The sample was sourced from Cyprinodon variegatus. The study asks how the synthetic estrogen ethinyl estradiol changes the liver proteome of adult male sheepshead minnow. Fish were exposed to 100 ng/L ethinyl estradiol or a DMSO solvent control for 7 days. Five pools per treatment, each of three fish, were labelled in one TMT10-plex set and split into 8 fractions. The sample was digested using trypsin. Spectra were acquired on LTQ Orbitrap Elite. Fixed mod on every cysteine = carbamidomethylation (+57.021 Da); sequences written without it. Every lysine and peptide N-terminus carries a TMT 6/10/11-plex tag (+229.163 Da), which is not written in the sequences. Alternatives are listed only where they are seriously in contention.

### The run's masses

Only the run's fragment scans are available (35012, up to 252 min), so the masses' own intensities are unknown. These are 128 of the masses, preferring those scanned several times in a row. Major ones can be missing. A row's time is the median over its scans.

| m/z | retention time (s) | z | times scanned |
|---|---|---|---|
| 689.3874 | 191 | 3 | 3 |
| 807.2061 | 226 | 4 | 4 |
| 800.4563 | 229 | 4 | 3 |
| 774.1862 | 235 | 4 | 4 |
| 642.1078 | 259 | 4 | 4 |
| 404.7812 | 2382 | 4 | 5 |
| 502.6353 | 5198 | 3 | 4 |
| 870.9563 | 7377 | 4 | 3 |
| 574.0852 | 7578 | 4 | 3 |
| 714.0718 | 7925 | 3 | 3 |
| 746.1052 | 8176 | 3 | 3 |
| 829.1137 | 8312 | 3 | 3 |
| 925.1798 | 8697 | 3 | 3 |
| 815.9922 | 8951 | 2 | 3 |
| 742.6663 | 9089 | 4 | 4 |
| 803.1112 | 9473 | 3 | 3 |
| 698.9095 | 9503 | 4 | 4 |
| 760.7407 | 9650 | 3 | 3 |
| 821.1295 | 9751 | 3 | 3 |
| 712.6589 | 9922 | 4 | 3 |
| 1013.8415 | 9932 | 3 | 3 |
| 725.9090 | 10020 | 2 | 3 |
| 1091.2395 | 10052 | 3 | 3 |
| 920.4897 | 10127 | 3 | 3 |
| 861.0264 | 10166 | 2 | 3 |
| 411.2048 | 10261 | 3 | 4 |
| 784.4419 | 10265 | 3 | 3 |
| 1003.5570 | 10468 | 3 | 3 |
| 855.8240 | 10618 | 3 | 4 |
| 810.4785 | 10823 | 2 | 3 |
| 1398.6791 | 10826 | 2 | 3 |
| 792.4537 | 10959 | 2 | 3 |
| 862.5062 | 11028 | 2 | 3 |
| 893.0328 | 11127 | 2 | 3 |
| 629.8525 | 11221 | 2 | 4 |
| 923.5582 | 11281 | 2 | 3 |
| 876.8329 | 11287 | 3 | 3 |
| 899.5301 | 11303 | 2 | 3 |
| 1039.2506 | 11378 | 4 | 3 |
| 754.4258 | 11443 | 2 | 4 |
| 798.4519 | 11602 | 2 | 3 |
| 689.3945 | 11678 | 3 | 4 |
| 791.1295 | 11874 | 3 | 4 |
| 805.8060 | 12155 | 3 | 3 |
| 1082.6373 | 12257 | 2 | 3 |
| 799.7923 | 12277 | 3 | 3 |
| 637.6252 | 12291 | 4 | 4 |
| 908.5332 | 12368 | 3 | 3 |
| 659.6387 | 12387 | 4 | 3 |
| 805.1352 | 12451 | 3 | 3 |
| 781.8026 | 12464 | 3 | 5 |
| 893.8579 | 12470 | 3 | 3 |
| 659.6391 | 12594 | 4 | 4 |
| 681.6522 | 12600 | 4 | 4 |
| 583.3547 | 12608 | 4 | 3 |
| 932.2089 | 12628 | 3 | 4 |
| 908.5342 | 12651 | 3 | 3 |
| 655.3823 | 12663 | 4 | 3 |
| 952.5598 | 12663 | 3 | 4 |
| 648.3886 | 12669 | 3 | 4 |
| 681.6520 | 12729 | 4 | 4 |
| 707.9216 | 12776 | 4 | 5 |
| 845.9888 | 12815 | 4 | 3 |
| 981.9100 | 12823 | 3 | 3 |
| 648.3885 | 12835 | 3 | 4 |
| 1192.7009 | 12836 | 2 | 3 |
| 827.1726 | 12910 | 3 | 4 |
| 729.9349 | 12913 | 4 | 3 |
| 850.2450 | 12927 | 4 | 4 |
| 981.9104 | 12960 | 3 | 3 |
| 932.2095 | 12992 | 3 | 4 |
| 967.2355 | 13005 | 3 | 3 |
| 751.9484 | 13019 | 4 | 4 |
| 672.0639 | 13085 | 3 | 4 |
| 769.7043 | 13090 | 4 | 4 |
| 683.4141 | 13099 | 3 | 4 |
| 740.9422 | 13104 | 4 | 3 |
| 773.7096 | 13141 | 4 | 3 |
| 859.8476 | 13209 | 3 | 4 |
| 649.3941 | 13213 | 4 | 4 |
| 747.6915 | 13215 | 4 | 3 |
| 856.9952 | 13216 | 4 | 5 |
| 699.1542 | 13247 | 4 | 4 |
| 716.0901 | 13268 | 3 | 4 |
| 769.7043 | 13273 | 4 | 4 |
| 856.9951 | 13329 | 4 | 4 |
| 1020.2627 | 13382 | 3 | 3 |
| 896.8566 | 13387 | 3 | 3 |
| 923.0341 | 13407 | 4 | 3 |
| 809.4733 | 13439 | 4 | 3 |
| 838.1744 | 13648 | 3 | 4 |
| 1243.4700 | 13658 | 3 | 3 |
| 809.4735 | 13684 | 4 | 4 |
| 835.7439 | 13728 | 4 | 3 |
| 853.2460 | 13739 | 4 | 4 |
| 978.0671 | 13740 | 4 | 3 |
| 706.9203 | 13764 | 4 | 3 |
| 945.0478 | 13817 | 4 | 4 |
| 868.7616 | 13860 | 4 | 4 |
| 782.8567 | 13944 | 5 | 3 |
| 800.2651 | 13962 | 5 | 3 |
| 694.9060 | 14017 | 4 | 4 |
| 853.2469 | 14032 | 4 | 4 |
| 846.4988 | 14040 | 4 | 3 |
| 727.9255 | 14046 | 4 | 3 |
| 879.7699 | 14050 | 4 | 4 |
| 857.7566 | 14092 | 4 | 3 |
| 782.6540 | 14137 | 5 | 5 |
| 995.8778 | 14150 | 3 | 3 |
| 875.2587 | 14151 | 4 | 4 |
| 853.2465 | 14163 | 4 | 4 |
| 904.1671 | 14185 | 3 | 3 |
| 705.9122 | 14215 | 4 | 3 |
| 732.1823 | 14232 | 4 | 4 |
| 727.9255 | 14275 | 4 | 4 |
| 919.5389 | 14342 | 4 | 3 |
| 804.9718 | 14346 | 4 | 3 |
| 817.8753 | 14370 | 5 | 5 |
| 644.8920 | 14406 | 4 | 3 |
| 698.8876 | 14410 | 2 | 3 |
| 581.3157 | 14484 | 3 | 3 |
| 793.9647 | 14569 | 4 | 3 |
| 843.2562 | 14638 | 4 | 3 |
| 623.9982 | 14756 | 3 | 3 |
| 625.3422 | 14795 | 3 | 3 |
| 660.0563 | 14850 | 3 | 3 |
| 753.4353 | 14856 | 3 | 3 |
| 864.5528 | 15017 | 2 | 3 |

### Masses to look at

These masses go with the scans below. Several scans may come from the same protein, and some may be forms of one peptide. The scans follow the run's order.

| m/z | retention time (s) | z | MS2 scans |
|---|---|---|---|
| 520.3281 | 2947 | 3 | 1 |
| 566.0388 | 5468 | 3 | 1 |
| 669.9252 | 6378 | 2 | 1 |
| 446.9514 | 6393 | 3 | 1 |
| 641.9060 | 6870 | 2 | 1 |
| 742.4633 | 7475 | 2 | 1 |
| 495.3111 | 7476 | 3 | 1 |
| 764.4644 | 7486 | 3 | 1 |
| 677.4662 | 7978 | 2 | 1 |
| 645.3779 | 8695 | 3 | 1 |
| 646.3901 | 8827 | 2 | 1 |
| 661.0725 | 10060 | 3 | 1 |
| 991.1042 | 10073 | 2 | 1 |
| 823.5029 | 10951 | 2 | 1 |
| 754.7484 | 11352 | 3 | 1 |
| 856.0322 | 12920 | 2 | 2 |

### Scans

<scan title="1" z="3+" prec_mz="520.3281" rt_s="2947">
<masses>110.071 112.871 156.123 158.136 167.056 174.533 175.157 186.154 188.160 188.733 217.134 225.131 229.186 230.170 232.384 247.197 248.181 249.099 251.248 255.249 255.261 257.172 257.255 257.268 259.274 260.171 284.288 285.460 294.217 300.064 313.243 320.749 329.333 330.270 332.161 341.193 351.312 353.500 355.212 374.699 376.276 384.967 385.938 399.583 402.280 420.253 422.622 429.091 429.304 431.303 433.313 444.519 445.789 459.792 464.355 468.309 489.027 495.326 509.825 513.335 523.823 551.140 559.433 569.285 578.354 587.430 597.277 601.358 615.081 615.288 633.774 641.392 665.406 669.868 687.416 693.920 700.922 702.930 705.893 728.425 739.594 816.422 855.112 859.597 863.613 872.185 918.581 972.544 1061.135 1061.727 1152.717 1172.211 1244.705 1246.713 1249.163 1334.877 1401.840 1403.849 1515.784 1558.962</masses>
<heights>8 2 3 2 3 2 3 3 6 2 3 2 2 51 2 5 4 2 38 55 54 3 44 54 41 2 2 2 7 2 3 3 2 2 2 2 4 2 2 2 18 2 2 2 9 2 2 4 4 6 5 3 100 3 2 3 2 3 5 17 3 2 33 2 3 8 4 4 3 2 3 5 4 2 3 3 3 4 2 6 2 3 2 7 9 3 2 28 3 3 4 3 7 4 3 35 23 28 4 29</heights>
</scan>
What each peak is: 376.276 [y1 +K], 513.335 [y2 +H], 257.172 [y2++], 641.392 [y3 +Q], 728.425 [y4 +S], 972.544 [y6 +PF], 587.430 [b1 +K], 294.217 [b1++], 918.581 [b4 +PFS], 459.792 [b4++], 523.823 [b5++ +Q], 495.326 [y2-H2O], 559.433 [a1], 1558.962 [p], 110.071 [immonium H], 230.170 [tag ion]
Hits: {"KPFSQHK": "95%"}
Source protein: Large ribosomal subunit protein eL6 (A0A3Q2EC37)

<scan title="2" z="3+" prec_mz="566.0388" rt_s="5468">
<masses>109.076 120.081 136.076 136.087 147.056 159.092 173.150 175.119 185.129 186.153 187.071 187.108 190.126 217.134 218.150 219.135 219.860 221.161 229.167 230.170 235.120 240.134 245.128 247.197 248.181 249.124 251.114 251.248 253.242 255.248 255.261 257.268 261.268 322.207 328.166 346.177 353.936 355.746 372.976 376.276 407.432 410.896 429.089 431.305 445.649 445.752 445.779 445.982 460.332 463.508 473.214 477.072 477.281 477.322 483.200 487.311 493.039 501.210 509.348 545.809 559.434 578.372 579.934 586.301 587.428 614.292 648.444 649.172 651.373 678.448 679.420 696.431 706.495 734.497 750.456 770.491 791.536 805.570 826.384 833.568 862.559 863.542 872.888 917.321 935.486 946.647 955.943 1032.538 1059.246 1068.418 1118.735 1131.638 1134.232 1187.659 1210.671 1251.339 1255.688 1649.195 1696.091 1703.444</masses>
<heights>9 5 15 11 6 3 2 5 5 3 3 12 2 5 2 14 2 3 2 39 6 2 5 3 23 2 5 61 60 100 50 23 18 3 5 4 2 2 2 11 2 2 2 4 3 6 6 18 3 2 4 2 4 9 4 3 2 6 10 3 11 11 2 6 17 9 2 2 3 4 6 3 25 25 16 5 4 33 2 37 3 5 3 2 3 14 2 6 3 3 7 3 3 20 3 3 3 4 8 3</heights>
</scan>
What each peak is: 376.276 [y1 +K], 477.322 [y2 +T], 578.372 [y3 +T], 679.420 [y4 +T], 750.456 [y5 +A], 863.542 [y6 +I], 587.428 [b1 +K], 734.497 [b2 +F], 833.568 [b3 +V], 946.647 [b4 +I], 509.348 [b5++ +A], 1118.735 [b6 +T], 559.434 [a1], 706.495 [a2], 805.570 [a3], 1696.091 [p], 120.081 [immonium F], 230.170 [tag ion]
Hits: {"KFVIATTTK": "99%"}
Source protein: Large ribosomal subunit protein eL6 (A0A3Q2EC37)

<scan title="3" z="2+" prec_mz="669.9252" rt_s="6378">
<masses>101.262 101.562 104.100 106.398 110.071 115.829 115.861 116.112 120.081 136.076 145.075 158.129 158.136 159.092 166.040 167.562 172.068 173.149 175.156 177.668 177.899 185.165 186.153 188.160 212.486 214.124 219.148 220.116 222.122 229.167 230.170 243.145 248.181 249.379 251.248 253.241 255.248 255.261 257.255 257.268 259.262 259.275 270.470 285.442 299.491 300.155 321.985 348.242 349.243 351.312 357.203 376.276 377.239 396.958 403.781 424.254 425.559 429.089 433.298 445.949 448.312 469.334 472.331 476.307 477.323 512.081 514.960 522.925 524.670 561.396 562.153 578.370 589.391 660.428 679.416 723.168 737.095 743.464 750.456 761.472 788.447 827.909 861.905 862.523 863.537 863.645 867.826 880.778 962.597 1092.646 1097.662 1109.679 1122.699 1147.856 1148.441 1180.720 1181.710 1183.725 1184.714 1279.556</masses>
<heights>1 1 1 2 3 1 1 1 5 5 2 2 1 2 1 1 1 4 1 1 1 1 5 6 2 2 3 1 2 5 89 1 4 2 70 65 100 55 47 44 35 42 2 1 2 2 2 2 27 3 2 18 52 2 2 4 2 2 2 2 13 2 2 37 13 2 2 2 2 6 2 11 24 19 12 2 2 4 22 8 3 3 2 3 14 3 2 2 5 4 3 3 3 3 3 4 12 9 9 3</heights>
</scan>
Compared with scan 2, this peptide measures about 357.26 Da lighter. Shared peaks include scan 2's y1, y2, y3, y4, y5 and y6. Shifted by that mass: scan 2's b2 to 377.239 (b1 here), b3 to 476.307 (b2 here), b4 to 589.391 (b3 here), b6 to 761.472 (b5 here).
What each peak is: 376.276 [y1 +K], 477.323 [y2 +T], 578.370 [y3 +T], 679.416 [y4 +T], 750.456 [y5 +A], 863.537 [y6 +I], 377.239 [b1 +F], 476.307 [b2 +V], 589.391 [b3 +I], 660.428 [b4 +A], 761.472 [b5 +T], 862.523 [b6 +T], 743.464 [b5-H2O], 349.243 [a1], 448.312 [a2], 561.396 [a3], 120.081 [immonium F], 230.170 [tag ion]
Hits: {"FVIATTTK": "99%"}
Source protein: Large ribosomal subunit protein eL6 (A0A3Q2EC37)

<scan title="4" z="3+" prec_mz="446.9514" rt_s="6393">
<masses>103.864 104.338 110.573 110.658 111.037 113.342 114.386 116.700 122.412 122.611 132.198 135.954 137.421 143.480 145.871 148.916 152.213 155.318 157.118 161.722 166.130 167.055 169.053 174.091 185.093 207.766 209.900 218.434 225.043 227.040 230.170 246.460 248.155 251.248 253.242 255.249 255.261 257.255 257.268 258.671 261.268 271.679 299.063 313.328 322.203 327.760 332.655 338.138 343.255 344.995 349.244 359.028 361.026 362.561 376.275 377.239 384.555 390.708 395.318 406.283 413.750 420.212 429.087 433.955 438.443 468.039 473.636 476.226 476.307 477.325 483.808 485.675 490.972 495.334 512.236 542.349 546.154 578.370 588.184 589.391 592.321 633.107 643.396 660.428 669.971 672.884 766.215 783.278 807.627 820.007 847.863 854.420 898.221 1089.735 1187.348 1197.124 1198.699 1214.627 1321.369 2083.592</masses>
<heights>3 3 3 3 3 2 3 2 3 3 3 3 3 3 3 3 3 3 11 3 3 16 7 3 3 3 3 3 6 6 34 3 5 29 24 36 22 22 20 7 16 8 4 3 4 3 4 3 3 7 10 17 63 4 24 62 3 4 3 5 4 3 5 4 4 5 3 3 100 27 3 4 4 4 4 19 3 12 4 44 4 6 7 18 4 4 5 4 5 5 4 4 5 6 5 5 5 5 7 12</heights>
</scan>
The same neutral mass as scan 3, at another charge and at about the same time. Recurring here: that scan's b1, b2, b3, b4, y1, y2 and y3.
What each peak is: 376.275 [y1 +K], 477.325 [y2 +T], 578.370 [y3 +T], 377.239 [b1 +F], 476.307 [b2 +V], 589.391 [b3 +I], 660.428 [b4 +A], 349.244 [a1], 230.170 [tag ion]
Hits: {"FVIATTTK": "99%"}
Source protein: Large ribosomal subunit protein eL6 (A0A3Q2EC37)

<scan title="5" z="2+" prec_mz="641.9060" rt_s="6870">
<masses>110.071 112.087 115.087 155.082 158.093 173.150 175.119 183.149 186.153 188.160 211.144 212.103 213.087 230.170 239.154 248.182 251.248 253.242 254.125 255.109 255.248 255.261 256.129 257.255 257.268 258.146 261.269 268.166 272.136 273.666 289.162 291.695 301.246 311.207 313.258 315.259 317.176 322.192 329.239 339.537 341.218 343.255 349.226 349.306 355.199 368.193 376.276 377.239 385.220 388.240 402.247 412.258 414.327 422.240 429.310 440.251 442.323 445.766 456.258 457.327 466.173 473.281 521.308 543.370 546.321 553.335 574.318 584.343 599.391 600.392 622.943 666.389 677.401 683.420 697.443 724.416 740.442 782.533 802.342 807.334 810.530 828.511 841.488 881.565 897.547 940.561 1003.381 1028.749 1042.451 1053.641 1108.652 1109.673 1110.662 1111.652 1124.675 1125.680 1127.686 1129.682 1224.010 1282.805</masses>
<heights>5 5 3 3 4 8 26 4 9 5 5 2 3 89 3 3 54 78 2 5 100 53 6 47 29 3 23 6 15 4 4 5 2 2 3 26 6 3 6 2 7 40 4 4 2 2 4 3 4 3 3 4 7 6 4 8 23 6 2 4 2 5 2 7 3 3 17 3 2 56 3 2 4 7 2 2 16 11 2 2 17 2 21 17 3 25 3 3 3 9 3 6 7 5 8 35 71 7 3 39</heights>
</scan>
What each peak is: 175.119 [y1 +R], 289.162 [y2 +N], 402.247 [y3 +L], 473.281 [y4 +A], 683.420 [y6 +PL], 740.442 [y7 +G], 841.488 [y8 +T], 940.561 [y9 +V], 343.255 [b1 +L], 442.323 [b2 +V], 543.370 [b3 +T], 600.392 [b4 +G], 697.443 [b5 +P], 810.530 [b6 +L], 881.565 [b7 +A], 158.093 [y1-NH3], 272.136 [y2-NH3], 385.220 [y3-NH3], 456.258 [y4-NH3], 666.389 [y6-NH3], 315.259 [a1], 414.327 [a2], 782.533 [a6], 1282.805 [p], 256.129 [TGP internal], 258.146 [VTG internal], 268.166 [GPL internal], 355.199 [VTGP internal], 412.258 [LALN internal], 112.087 [immonium R-NH3], 230.170 [tag ion]
Hits: {"LVTGPLALNR": "99%"}
Source protein: Large ribosomal subunit protein eL6 (A0A3Q2EC37)

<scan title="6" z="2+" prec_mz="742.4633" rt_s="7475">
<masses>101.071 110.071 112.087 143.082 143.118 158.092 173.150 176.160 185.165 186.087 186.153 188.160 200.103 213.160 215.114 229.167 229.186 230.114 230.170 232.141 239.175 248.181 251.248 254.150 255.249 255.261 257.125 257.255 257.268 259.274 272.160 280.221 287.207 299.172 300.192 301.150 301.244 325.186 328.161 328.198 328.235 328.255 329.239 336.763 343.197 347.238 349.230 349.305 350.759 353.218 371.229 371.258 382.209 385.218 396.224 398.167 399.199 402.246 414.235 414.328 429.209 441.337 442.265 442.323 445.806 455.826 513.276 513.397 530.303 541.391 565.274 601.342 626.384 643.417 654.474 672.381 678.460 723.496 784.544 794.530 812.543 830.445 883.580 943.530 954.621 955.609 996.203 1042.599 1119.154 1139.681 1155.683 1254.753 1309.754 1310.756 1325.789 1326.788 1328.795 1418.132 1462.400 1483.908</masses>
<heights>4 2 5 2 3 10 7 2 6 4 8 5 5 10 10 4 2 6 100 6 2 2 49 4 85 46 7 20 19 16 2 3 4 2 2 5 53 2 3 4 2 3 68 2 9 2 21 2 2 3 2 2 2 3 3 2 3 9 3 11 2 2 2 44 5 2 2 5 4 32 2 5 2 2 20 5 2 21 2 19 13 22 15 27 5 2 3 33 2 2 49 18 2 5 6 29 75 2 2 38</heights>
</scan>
What each peak is: 232.141 [y2 +GR], 402.246 [y4 +GI], 530.303 [y5 +Q], 601.342 [y6 +A], 672.381 [y7 +A], 830.445 [y9 +SA], 943.530 [y10 +L], 1042.599 [y11 +V], 1155.683 [y12 +I], 329.239 [b1 +V], 442.323 [b2 +I], 541.391 [b3 +V], 654.474 [b4 +L], 812.543 [b6 +SA], 883.580 [b7 +A], 954.621 [b8 +A], 158.092 [y1-NH3], 215.114 [y2-NH3], 328.198 [y3-NH3], 385.218 [y4-NH3], 513.276 [y5-NH3], 723.496 [b5-H2O], 794.530 [b6-H2O], 301.244 [a1], 414.328 [a2], 513.397 [a3], 784.544 [a6], 1483.908 [p], 143.082 [AA internal], 185.165 [IV-CO internal], 186.087 [QG internal], 200.103 [AQ internal], 213.160 [IV internal], 230.114 [SAA internal], 254.150 [LSA-H2O internal], 257.125 [AQG internal], 272.160 [LSA internal], 299.172 [QGI internal], 300.192 [VLS internal], 301.150 [SAAA internal], 328.161 [AAQG internal], 343.197 [LSAA internal], 371.229 [VLSA internal], 101.071 [immonium Q], 112.087 [immonium R-NH3], 230.170 [tag ion]
Hits: {"VIVLSAAAQGIGR": "99%"}
Source protein: Dehydrogenase/reductase SDR family member 6 (A0A3Q2CY95)

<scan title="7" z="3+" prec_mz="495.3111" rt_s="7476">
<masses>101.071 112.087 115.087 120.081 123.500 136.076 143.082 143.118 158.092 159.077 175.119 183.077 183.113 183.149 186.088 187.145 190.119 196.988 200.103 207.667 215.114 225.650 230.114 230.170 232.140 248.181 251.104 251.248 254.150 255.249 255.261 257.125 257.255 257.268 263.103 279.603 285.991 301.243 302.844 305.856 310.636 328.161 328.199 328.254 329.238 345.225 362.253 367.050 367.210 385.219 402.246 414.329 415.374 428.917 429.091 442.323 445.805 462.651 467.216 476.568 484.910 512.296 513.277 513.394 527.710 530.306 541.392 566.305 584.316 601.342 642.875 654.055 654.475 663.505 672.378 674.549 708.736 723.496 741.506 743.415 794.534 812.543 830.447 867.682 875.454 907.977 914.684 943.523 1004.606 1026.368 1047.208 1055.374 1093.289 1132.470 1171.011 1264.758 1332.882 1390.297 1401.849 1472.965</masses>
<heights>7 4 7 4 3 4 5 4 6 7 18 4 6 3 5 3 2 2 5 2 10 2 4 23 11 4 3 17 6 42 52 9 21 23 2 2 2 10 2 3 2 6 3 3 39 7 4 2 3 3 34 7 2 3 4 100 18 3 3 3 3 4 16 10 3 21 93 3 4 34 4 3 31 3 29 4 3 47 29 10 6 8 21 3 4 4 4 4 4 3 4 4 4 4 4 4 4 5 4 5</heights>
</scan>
The same neutral mass as scan 6, in a different charge state and at about the same time. Shared peaks include that scan's b6, y2, y4, y5, y6, y7, y9 and y10.
What each peak is: 175.119 [y1 +R], 232.140 [y2 +G], 345.225 [y3 +I], 402.246 [y4 +G], 530.306 [y5 +Q], 601.342 [y6 +A], 672.378 [y7 +A], 743.415 [y8 +A], 830.447 [y9 +S], 943.523 [y10 +L], 329.238 [b1 +V], 442.323 [b2 +I], 541.392 [b3 +V], 654.475 [b4 +L], 741.506 [b5 +S], 812.543 [b6 +A], 158.092 [y1-NH3], 215.114 [y2-NH3], 328.199 [y3-NH3], 385.219 [y4-NH3], 513.277 [y5-NH3], 584.316 [y6-NH3], 723.496 [b5-H2O], 794.534 [b6-H2O], 301.243 [a1], 414.329 [a2], 513.394 [a3], 115.087 [AA-CO internal], 143.082 [AA internal], 159.077 [SA internal], 186.088 [QG internal], 200.103 [AQ internal], 230.114 [SAA internal], 257.125 [AQG internal], 328.161 [AAQG internal], 101.071 [immonium Q], 112.087 [immonium R-NH3], 230.170 [tag ion]
Hits: {"VIVLSAAAQGIGR": "99%"}
Source protein: Dehydrogenase/reductase SDR family member 6 (A0A3Q2CY95)

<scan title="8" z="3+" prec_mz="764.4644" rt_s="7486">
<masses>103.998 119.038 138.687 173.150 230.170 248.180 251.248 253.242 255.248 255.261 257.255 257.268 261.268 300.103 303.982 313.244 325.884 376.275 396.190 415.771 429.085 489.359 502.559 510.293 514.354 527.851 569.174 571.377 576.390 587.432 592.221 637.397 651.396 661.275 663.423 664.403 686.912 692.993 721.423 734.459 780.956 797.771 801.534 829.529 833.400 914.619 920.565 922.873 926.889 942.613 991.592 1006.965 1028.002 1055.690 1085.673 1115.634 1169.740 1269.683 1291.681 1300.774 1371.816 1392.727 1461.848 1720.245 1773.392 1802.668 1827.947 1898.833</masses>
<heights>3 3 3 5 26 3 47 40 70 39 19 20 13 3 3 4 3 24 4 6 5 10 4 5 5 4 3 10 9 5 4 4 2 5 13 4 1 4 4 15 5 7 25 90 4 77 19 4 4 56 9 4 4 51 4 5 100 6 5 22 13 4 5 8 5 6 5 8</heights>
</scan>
What each peak is: 376.275 [y1 +K], 489.359 [y2 +I], 576.390 [y3 +S], 663.423 [y4 +S], 734.459 [y5 +A], 920.565 [y7 +SV], 991.592 [y8 +A], 587.432 [b1 +K], 829.529 [b4 +AGN], 942.613 [b5 +I], 1055.690 [b6 +I], 1169.740 [b7 +N], 1300.774 [b8 +M], 1371.816 [b9 +A], 801.534 [a4], 914.619 [a5], 230.170 [tag ion]
Hits: {"KAGNIINMASVASSIK": "99%"}
Source protein: Dehydrogenase/reductase SDR family member 6 (A0A3Q2CY95)

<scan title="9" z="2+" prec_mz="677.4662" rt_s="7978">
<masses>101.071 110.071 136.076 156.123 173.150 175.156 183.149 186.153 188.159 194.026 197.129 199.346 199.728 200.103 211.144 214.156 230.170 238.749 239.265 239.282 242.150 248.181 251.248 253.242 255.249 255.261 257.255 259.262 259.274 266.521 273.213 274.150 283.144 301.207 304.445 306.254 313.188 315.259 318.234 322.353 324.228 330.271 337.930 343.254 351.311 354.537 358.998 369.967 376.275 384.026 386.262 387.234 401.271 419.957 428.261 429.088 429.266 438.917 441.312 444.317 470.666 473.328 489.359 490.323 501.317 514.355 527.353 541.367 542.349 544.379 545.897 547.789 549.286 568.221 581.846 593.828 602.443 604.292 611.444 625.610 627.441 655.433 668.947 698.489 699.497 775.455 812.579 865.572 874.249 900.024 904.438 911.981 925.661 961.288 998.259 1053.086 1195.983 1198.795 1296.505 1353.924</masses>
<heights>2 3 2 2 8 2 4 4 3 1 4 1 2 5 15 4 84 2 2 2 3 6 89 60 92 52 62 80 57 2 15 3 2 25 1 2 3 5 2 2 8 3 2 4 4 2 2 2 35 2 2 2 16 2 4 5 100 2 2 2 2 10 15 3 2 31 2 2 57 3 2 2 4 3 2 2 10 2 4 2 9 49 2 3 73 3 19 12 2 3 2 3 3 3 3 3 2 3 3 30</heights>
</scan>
What each peak is: 376.275 [y1 +K], 489.359 [y2 +I], 602.443 [y3 +L], 699.497 [y4 +P], 812.579 [y5 +L], 925.661 [y6 +I], 301.207 [b1 +A], 429.266 [b2 +Q], 542.349 [b3 +I], 655.433 [b4 +L], 865.572 [b6 +PL], 273.213 [a1], 401.271 [a2], 514.355 [a3], 627.441 [a4], 668.947 [p-NH3++], 1353.924 [p], 324.228 [ILP internal], 101.071 [immonium Q], 230.170 [tag ion]
Hits: {"AQILPLIK": "99%"}
Source protein: Large ribosomal subunit protein eL6 (A0A3Q2EC37)

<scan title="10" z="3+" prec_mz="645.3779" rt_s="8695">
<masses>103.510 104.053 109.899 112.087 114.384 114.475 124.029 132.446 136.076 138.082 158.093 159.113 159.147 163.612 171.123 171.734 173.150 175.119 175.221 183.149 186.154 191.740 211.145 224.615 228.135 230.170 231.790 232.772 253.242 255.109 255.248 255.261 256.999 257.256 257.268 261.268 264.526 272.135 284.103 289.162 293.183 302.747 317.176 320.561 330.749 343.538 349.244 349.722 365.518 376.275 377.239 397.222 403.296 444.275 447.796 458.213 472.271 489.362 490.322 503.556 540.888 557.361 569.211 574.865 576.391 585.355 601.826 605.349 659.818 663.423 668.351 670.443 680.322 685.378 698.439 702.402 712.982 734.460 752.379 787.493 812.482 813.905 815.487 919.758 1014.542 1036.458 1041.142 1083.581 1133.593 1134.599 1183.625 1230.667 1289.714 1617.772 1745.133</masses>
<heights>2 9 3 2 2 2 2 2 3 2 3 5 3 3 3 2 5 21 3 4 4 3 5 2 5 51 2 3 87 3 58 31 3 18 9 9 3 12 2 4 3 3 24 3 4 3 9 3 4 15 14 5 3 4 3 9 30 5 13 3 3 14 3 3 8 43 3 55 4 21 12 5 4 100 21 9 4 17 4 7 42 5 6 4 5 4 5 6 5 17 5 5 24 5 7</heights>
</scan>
Compared with scan 8, the neutral mass is about 357.26 Da lighter. Shared peaks include scan 8's y1, y2, y3, y4 and y5. Moved by the same mass: scan 8's b4 to 472.271 (b3 here), b5 to 585.355 (b4 here), b6 to 698.439 (b5 here), b7 to 812.482 (b6 here).
What each peak is: 376.275 [y1 +K], 489.362 [y2 +I], 576.391 [y3 +S], 663.423 [y4 +S], 734.460 [y5 +A], 472.271 [b3 +AGN], 585.355 [b4 +I], 698.439 [b5 +I], 812.482 [b6 +N], 1083.581 [b9-H2O], 1183.625 [b10-NH3], 444.275 [a3], 557.361 [a4], 670.443 [a5], 104.053 [immonium M], 230.170 [tag ion]
Hits: {"AGNIINMASVASSIK": "99%"}
Source protein: Dehydrogenase/reductase SDR family member 6 (A0A3Q2CY95)

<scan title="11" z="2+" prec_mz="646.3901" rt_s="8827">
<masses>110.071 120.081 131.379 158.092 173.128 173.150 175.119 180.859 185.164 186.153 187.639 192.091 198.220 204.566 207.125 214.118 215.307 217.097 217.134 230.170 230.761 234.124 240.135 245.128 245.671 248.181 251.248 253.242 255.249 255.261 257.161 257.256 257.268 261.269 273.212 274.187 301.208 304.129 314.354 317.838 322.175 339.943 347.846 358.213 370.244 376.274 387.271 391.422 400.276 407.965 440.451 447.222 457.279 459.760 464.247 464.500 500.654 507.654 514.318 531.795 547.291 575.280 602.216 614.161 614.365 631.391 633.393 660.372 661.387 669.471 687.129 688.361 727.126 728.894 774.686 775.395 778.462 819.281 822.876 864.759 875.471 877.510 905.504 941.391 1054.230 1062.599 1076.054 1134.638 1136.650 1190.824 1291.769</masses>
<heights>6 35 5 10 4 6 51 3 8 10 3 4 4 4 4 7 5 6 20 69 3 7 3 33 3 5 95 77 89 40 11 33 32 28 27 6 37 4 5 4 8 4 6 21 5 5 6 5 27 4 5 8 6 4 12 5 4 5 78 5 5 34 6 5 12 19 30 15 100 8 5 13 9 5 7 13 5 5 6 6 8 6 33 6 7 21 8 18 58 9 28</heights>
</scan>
What each peak is: 175.119 [y1 +R], 274.187 [y2 +V], 387.271 [y3 +L], 631.391 [y5 +PF], 778.462 [y6 +F], 301.208 [b1 +A], 400.276 [b2 +V], 514.318 [b3 +N], 661.387 [b4 +F], 905.504 [b6 +PF], 158.092 [y1-NH3], 257.161 [y2-NH3], 370.244 [y3-NH3], 614.365 [y5-NH3], 875.471 [y7-NH3], 273.212 [a1], 633.393 [a4], 877.510 [a6], 1291.769 [p], 358.213 [PFL internal], 457.279 [PFLV internal], 120.081 [immonium F], 230.170 [tag ion]
Hits: {"AVNFPFLVR": "99%"}
Source protein: cAMP-dependent protein kinase catalytic subunit alpha (A0A3Q2DME6)

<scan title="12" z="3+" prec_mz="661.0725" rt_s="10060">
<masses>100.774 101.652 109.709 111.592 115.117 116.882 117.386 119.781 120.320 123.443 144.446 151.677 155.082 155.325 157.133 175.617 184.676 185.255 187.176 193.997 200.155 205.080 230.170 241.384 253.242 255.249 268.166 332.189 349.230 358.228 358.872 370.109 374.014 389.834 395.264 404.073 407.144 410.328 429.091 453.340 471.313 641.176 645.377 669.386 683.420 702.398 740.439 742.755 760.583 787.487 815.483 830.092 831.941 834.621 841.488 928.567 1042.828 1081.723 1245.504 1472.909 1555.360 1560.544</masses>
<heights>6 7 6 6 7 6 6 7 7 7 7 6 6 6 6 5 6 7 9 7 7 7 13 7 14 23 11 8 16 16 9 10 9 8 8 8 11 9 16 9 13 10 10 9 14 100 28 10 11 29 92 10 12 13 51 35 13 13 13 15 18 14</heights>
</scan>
Compared with scan 5, this peptide measures about 698.40 Da heavier. Recurring here: that scan's y6, y7 and y8.
What each peak is: 683.420 [y6], 740.439 [y7 +G], 841.488 [y8 +T], 358.228 [b1 +Q], 471.313 [b2 +L], 645.377 [b4 +SS], 702.398 [b5 +G], 815.483 [b6 +L], 928.567 [b7 +L], 787.487 [a6], 155.082 [GP internal], 268.166 [GPL internal], 395.264 [PLAL internal], 230.170 [tag ion]
Hits: {"QLSSGLLLVTGPLALNR": "99%"}
Source protein: Large ribosomal subunit protein eL6 (A0A3Q2EC37)

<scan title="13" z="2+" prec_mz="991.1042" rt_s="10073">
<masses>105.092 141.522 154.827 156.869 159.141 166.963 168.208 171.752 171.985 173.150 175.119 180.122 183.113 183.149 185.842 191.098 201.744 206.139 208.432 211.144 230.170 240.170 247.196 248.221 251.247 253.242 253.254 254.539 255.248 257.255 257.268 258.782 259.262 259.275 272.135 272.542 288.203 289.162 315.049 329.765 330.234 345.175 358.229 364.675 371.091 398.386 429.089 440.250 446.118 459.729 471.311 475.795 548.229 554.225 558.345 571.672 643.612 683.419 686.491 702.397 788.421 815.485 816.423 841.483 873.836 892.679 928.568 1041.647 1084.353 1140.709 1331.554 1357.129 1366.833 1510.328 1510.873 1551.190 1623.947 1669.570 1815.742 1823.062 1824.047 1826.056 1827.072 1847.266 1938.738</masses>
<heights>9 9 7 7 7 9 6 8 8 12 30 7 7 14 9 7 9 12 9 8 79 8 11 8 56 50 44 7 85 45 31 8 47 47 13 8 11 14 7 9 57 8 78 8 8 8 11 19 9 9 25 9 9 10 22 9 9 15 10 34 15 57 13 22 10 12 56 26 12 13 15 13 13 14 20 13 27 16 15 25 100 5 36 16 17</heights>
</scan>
The same neutral mass as scan 12, at another charge and at about the same time. Recurring here: scan 12's b1, b2, b5, b6, b7, y6 and y8.
What each peak is: 175.119 [y1 +R], 289.162 [y2 +N], 683.419 [y6], 841.483 [y8 +TG], 1510.873 [y15], 358.229 [b1 +Q], 471.311 [b2 +L], 558.345 [b3 +S], 702.397 [b5 +SG], 815.485 [b6 +L], 928.568 [b7 +L], 1041.647 [b8 +L], 1140.709 [b9 +V], 272.135 [y2-NH3], 330.234 [a1], 345.175 [LSSG internal], 230.170 [tag ion]
Hits: {"QLSSGLLLVTGPLALNR": "99%"}
Source protein: Large ribosomal subunit protein eL6 (A0A3Q2EC37)

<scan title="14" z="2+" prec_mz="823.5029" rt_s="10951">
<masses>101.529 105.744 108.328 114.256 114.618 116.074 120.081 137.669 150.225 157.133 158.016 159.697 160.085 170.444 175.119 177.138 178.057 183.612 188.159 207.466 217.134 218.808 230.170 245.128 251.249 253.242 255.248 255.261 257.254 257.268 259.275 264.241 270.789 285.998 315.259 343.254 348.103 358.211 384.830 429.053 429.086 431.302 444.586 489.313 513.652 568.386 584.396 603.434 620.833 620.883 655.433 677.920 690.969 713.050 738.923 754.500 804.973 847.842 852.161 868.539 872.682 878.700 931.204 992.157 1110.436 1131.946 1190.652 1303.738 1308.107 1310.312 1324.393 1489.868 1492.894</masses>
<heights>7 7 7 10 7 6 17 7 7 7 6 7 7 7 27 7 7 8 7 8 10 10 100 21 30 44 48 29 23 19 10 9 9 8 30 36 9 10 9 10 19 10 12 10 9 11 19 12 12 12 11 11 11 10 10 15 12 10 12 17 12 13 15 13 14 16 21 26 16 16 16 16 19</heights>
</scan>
Relative to scan 11, this peptide measures about 354.23 Da heavier. Shared peaks include scan 11's y1. Shifted by that mass: that scan's b1 to 655.433 (b4 here), b2 to 754.500 (b5 here), b3 to 868.539 (b6 here).
What each peak is: 175.119 [y1 +R], 1190.652 [y10], 1303.738 [y11 +L], 343.254 [b1 +I], 584.396 [b3 +LQ], 655.433 [b4 +A], 754.500 [b5 +V], 868.539 [b6 +N], 315.259 [a1], 120.081 [immonium F], 230.170 [tag ion]
Hits: {"ILQAVNFPFLVR": "99%"}
Source protein: cAMP-dependent protein kinase catalytic subunit alpha (A0A3Q2DME6)

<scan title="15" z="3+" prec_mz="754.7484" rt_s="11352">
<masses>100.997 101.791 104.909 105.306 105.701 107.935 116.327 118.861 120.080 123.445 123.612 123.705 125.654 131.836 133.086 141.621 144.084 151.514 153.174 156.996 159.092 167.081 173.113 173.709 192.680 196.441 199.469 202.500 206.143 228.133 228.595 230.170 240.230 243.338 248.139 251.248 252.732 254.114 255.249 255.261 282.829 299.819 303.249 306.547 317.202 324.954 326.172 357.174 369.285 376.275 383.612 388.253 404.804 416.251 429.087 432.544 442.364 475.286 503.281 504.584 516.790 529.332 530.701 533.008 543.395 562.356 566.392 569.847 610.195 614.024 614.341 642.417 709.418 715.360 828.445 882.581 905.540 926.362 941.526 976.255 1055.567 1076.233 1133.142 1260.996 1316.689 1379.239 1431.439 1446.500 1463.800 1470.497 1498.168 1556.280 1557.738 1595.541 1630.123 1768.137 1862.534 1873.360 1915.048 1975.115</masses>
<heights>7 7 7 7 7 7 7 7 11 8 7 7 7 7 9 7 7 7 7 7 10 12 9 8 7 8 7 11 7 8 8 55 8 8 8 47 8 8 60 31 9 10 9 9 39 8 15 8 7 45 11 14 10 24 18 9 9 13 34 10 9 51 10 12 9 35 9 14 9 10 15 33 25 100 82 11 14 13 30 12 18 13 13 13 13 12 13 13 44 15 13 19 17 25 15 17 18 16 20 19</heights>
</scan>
What each peak is: 376.275 [y1 +K], 562.356 [y2 +W], 709.418 [y3 +F], 317.202 [b1 +S], 503.281 [b2 +W], 715.360 [b4 +PD], 828.445 [b5 +L], 941.526 [b6 +L], 1055.567 [b7 +N], 475.286 [a2], 326.172 [PDL internal], 120.080 [immonium F], 159.092 [immonium W], 230.170 [tag ion]
Hits: {"SWPDLLNPSSVQFWK": "99%"}
Source protein: Ribonuclease T2 (A0A3Q2DBH5)

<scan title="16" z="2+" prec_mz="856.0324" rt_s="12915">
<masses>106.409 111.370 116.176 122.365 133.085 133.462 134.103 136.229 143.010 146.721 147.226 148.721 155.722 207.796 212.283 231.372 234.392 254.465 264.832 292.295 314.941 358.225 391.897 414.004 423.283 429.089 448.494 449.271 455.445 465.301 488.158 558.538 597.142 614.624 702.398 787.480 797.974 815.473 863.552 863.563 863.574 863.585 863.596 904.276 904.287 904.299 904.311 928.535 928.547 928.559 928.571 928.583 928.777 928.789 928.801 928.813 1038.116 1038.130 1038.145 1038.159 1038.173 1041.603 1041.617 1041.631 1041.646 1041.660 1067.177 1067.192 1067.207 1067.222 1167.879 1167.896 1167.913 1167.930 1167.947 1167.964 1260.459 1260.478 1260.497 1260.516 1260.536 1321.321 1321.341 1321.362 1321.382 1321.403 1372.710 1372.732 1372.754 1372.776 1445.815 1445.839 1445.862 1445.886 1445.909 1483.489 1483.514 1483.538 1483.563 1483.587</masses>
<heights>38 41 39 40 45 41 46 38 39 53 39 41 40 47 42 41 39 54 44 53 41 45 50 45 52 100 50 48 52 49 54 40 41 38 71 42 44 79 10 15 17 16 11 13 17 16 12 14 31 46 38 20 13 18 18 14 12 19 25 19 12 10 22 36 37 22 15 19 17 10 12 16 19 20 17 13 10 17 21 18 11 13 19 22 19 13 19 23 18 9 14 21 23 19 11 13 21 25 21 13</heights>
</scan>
What each peak is: no assignments
Hits: no peptide assigned

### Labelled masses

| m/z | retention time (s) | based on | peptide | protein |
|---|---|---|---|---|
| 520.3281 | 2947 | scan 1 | KPFSQHK | Large ribosomal subunit protein eL6 (A0A3Q2EC37) |
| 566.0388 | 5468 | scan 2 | KFVIATTTK | Large ribosomal subunit protein eL6 (A0A3Q2EC37) |
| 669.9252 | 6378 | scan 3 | FVIATTTK | Large ribosomal subunit protein eL6 (A0A3Q2EC37) |
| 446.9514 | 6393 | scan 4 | FVIATTTK | Large ribosomal subunit protein eL6 (A0A3Q2EC37) |
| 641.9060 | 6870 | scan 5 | LVTGPLALNR | Large ribosomal subunit protein eL6 (A0A3Q2EC37) |
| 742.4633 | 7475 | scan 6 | VIVLSAAAQGIGR | Dehydrogenase/reductase SDR family member 6 (A0A3Q2CY95) |
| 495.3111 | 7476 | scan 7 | VIVLSAAAQGIGR | Dehydrogenase/reductase SDR family member 6 (A0A3Q2CY95) |
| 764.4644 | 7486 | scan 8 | KAGNIINMASVASSIK | Dehydrogenase/reductase SDR family member 6 (A0A3Q2CY95) |
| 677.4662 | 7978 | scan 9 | AQILPLIK | Large ribosomal subunit protein eL6 (A0A3Q2EC37) |
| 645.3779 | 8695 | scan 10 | AGNIINMASVASSIK | Dehydrogenase/reductase SDR family member 6 (A0A3Q2CY95) |
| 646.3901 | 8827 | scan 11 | AVNFPFLVR | cAMP-dependent protein kinase catalytic subunit alpha (A0A3Q2DME6) |
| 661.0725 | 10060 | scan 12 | QLSSGLLLVTGPLALNR | Large ribosomal subunit protein eL6 (A0A3Q2EC37) |
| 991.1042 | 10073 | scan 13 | QLSSGLLLVTGPLALNR | Large ribosomal subunit protein eL6 (A0A3Q2EC37) |
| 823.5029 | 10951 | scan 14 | ILQAVNFPFLVR | cAMP-dependent protein kinase catalytic subunit alpha (A0A3Q2DME6) |
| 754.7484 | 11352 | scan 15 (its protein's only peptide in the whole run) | SWPDLLNPSSVQFWK | Ribonuclease T2 (A0A3Q2DBH5) (rests on one peptide) |
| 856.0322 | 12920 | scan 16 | unassigned | - |

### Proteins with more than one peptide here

- Scans 1, 2, 3, 4, 5, 9, 12 and 13: 6 peptides of Large ribosomal subunit protein eL6 (A0A3Q2EC37). These scans cover residues 102-108, 138-154, 163-171 and 226-233 of its 259 residues.
- Scans 6, 7, 8 and 10: 3 peptides of Dehydrogenase/reductase SDR family member 6 (A0A3Q2CY95). These scans cover residues 8-20 and 124-139 of its 245 residues.
- Scans 11 and 14: 2 peptides of cAMP-dependent protein kinase catalytic subunit alpha (A0A3Q2DME6). These scans cover residues 121-132 of its 377 residues.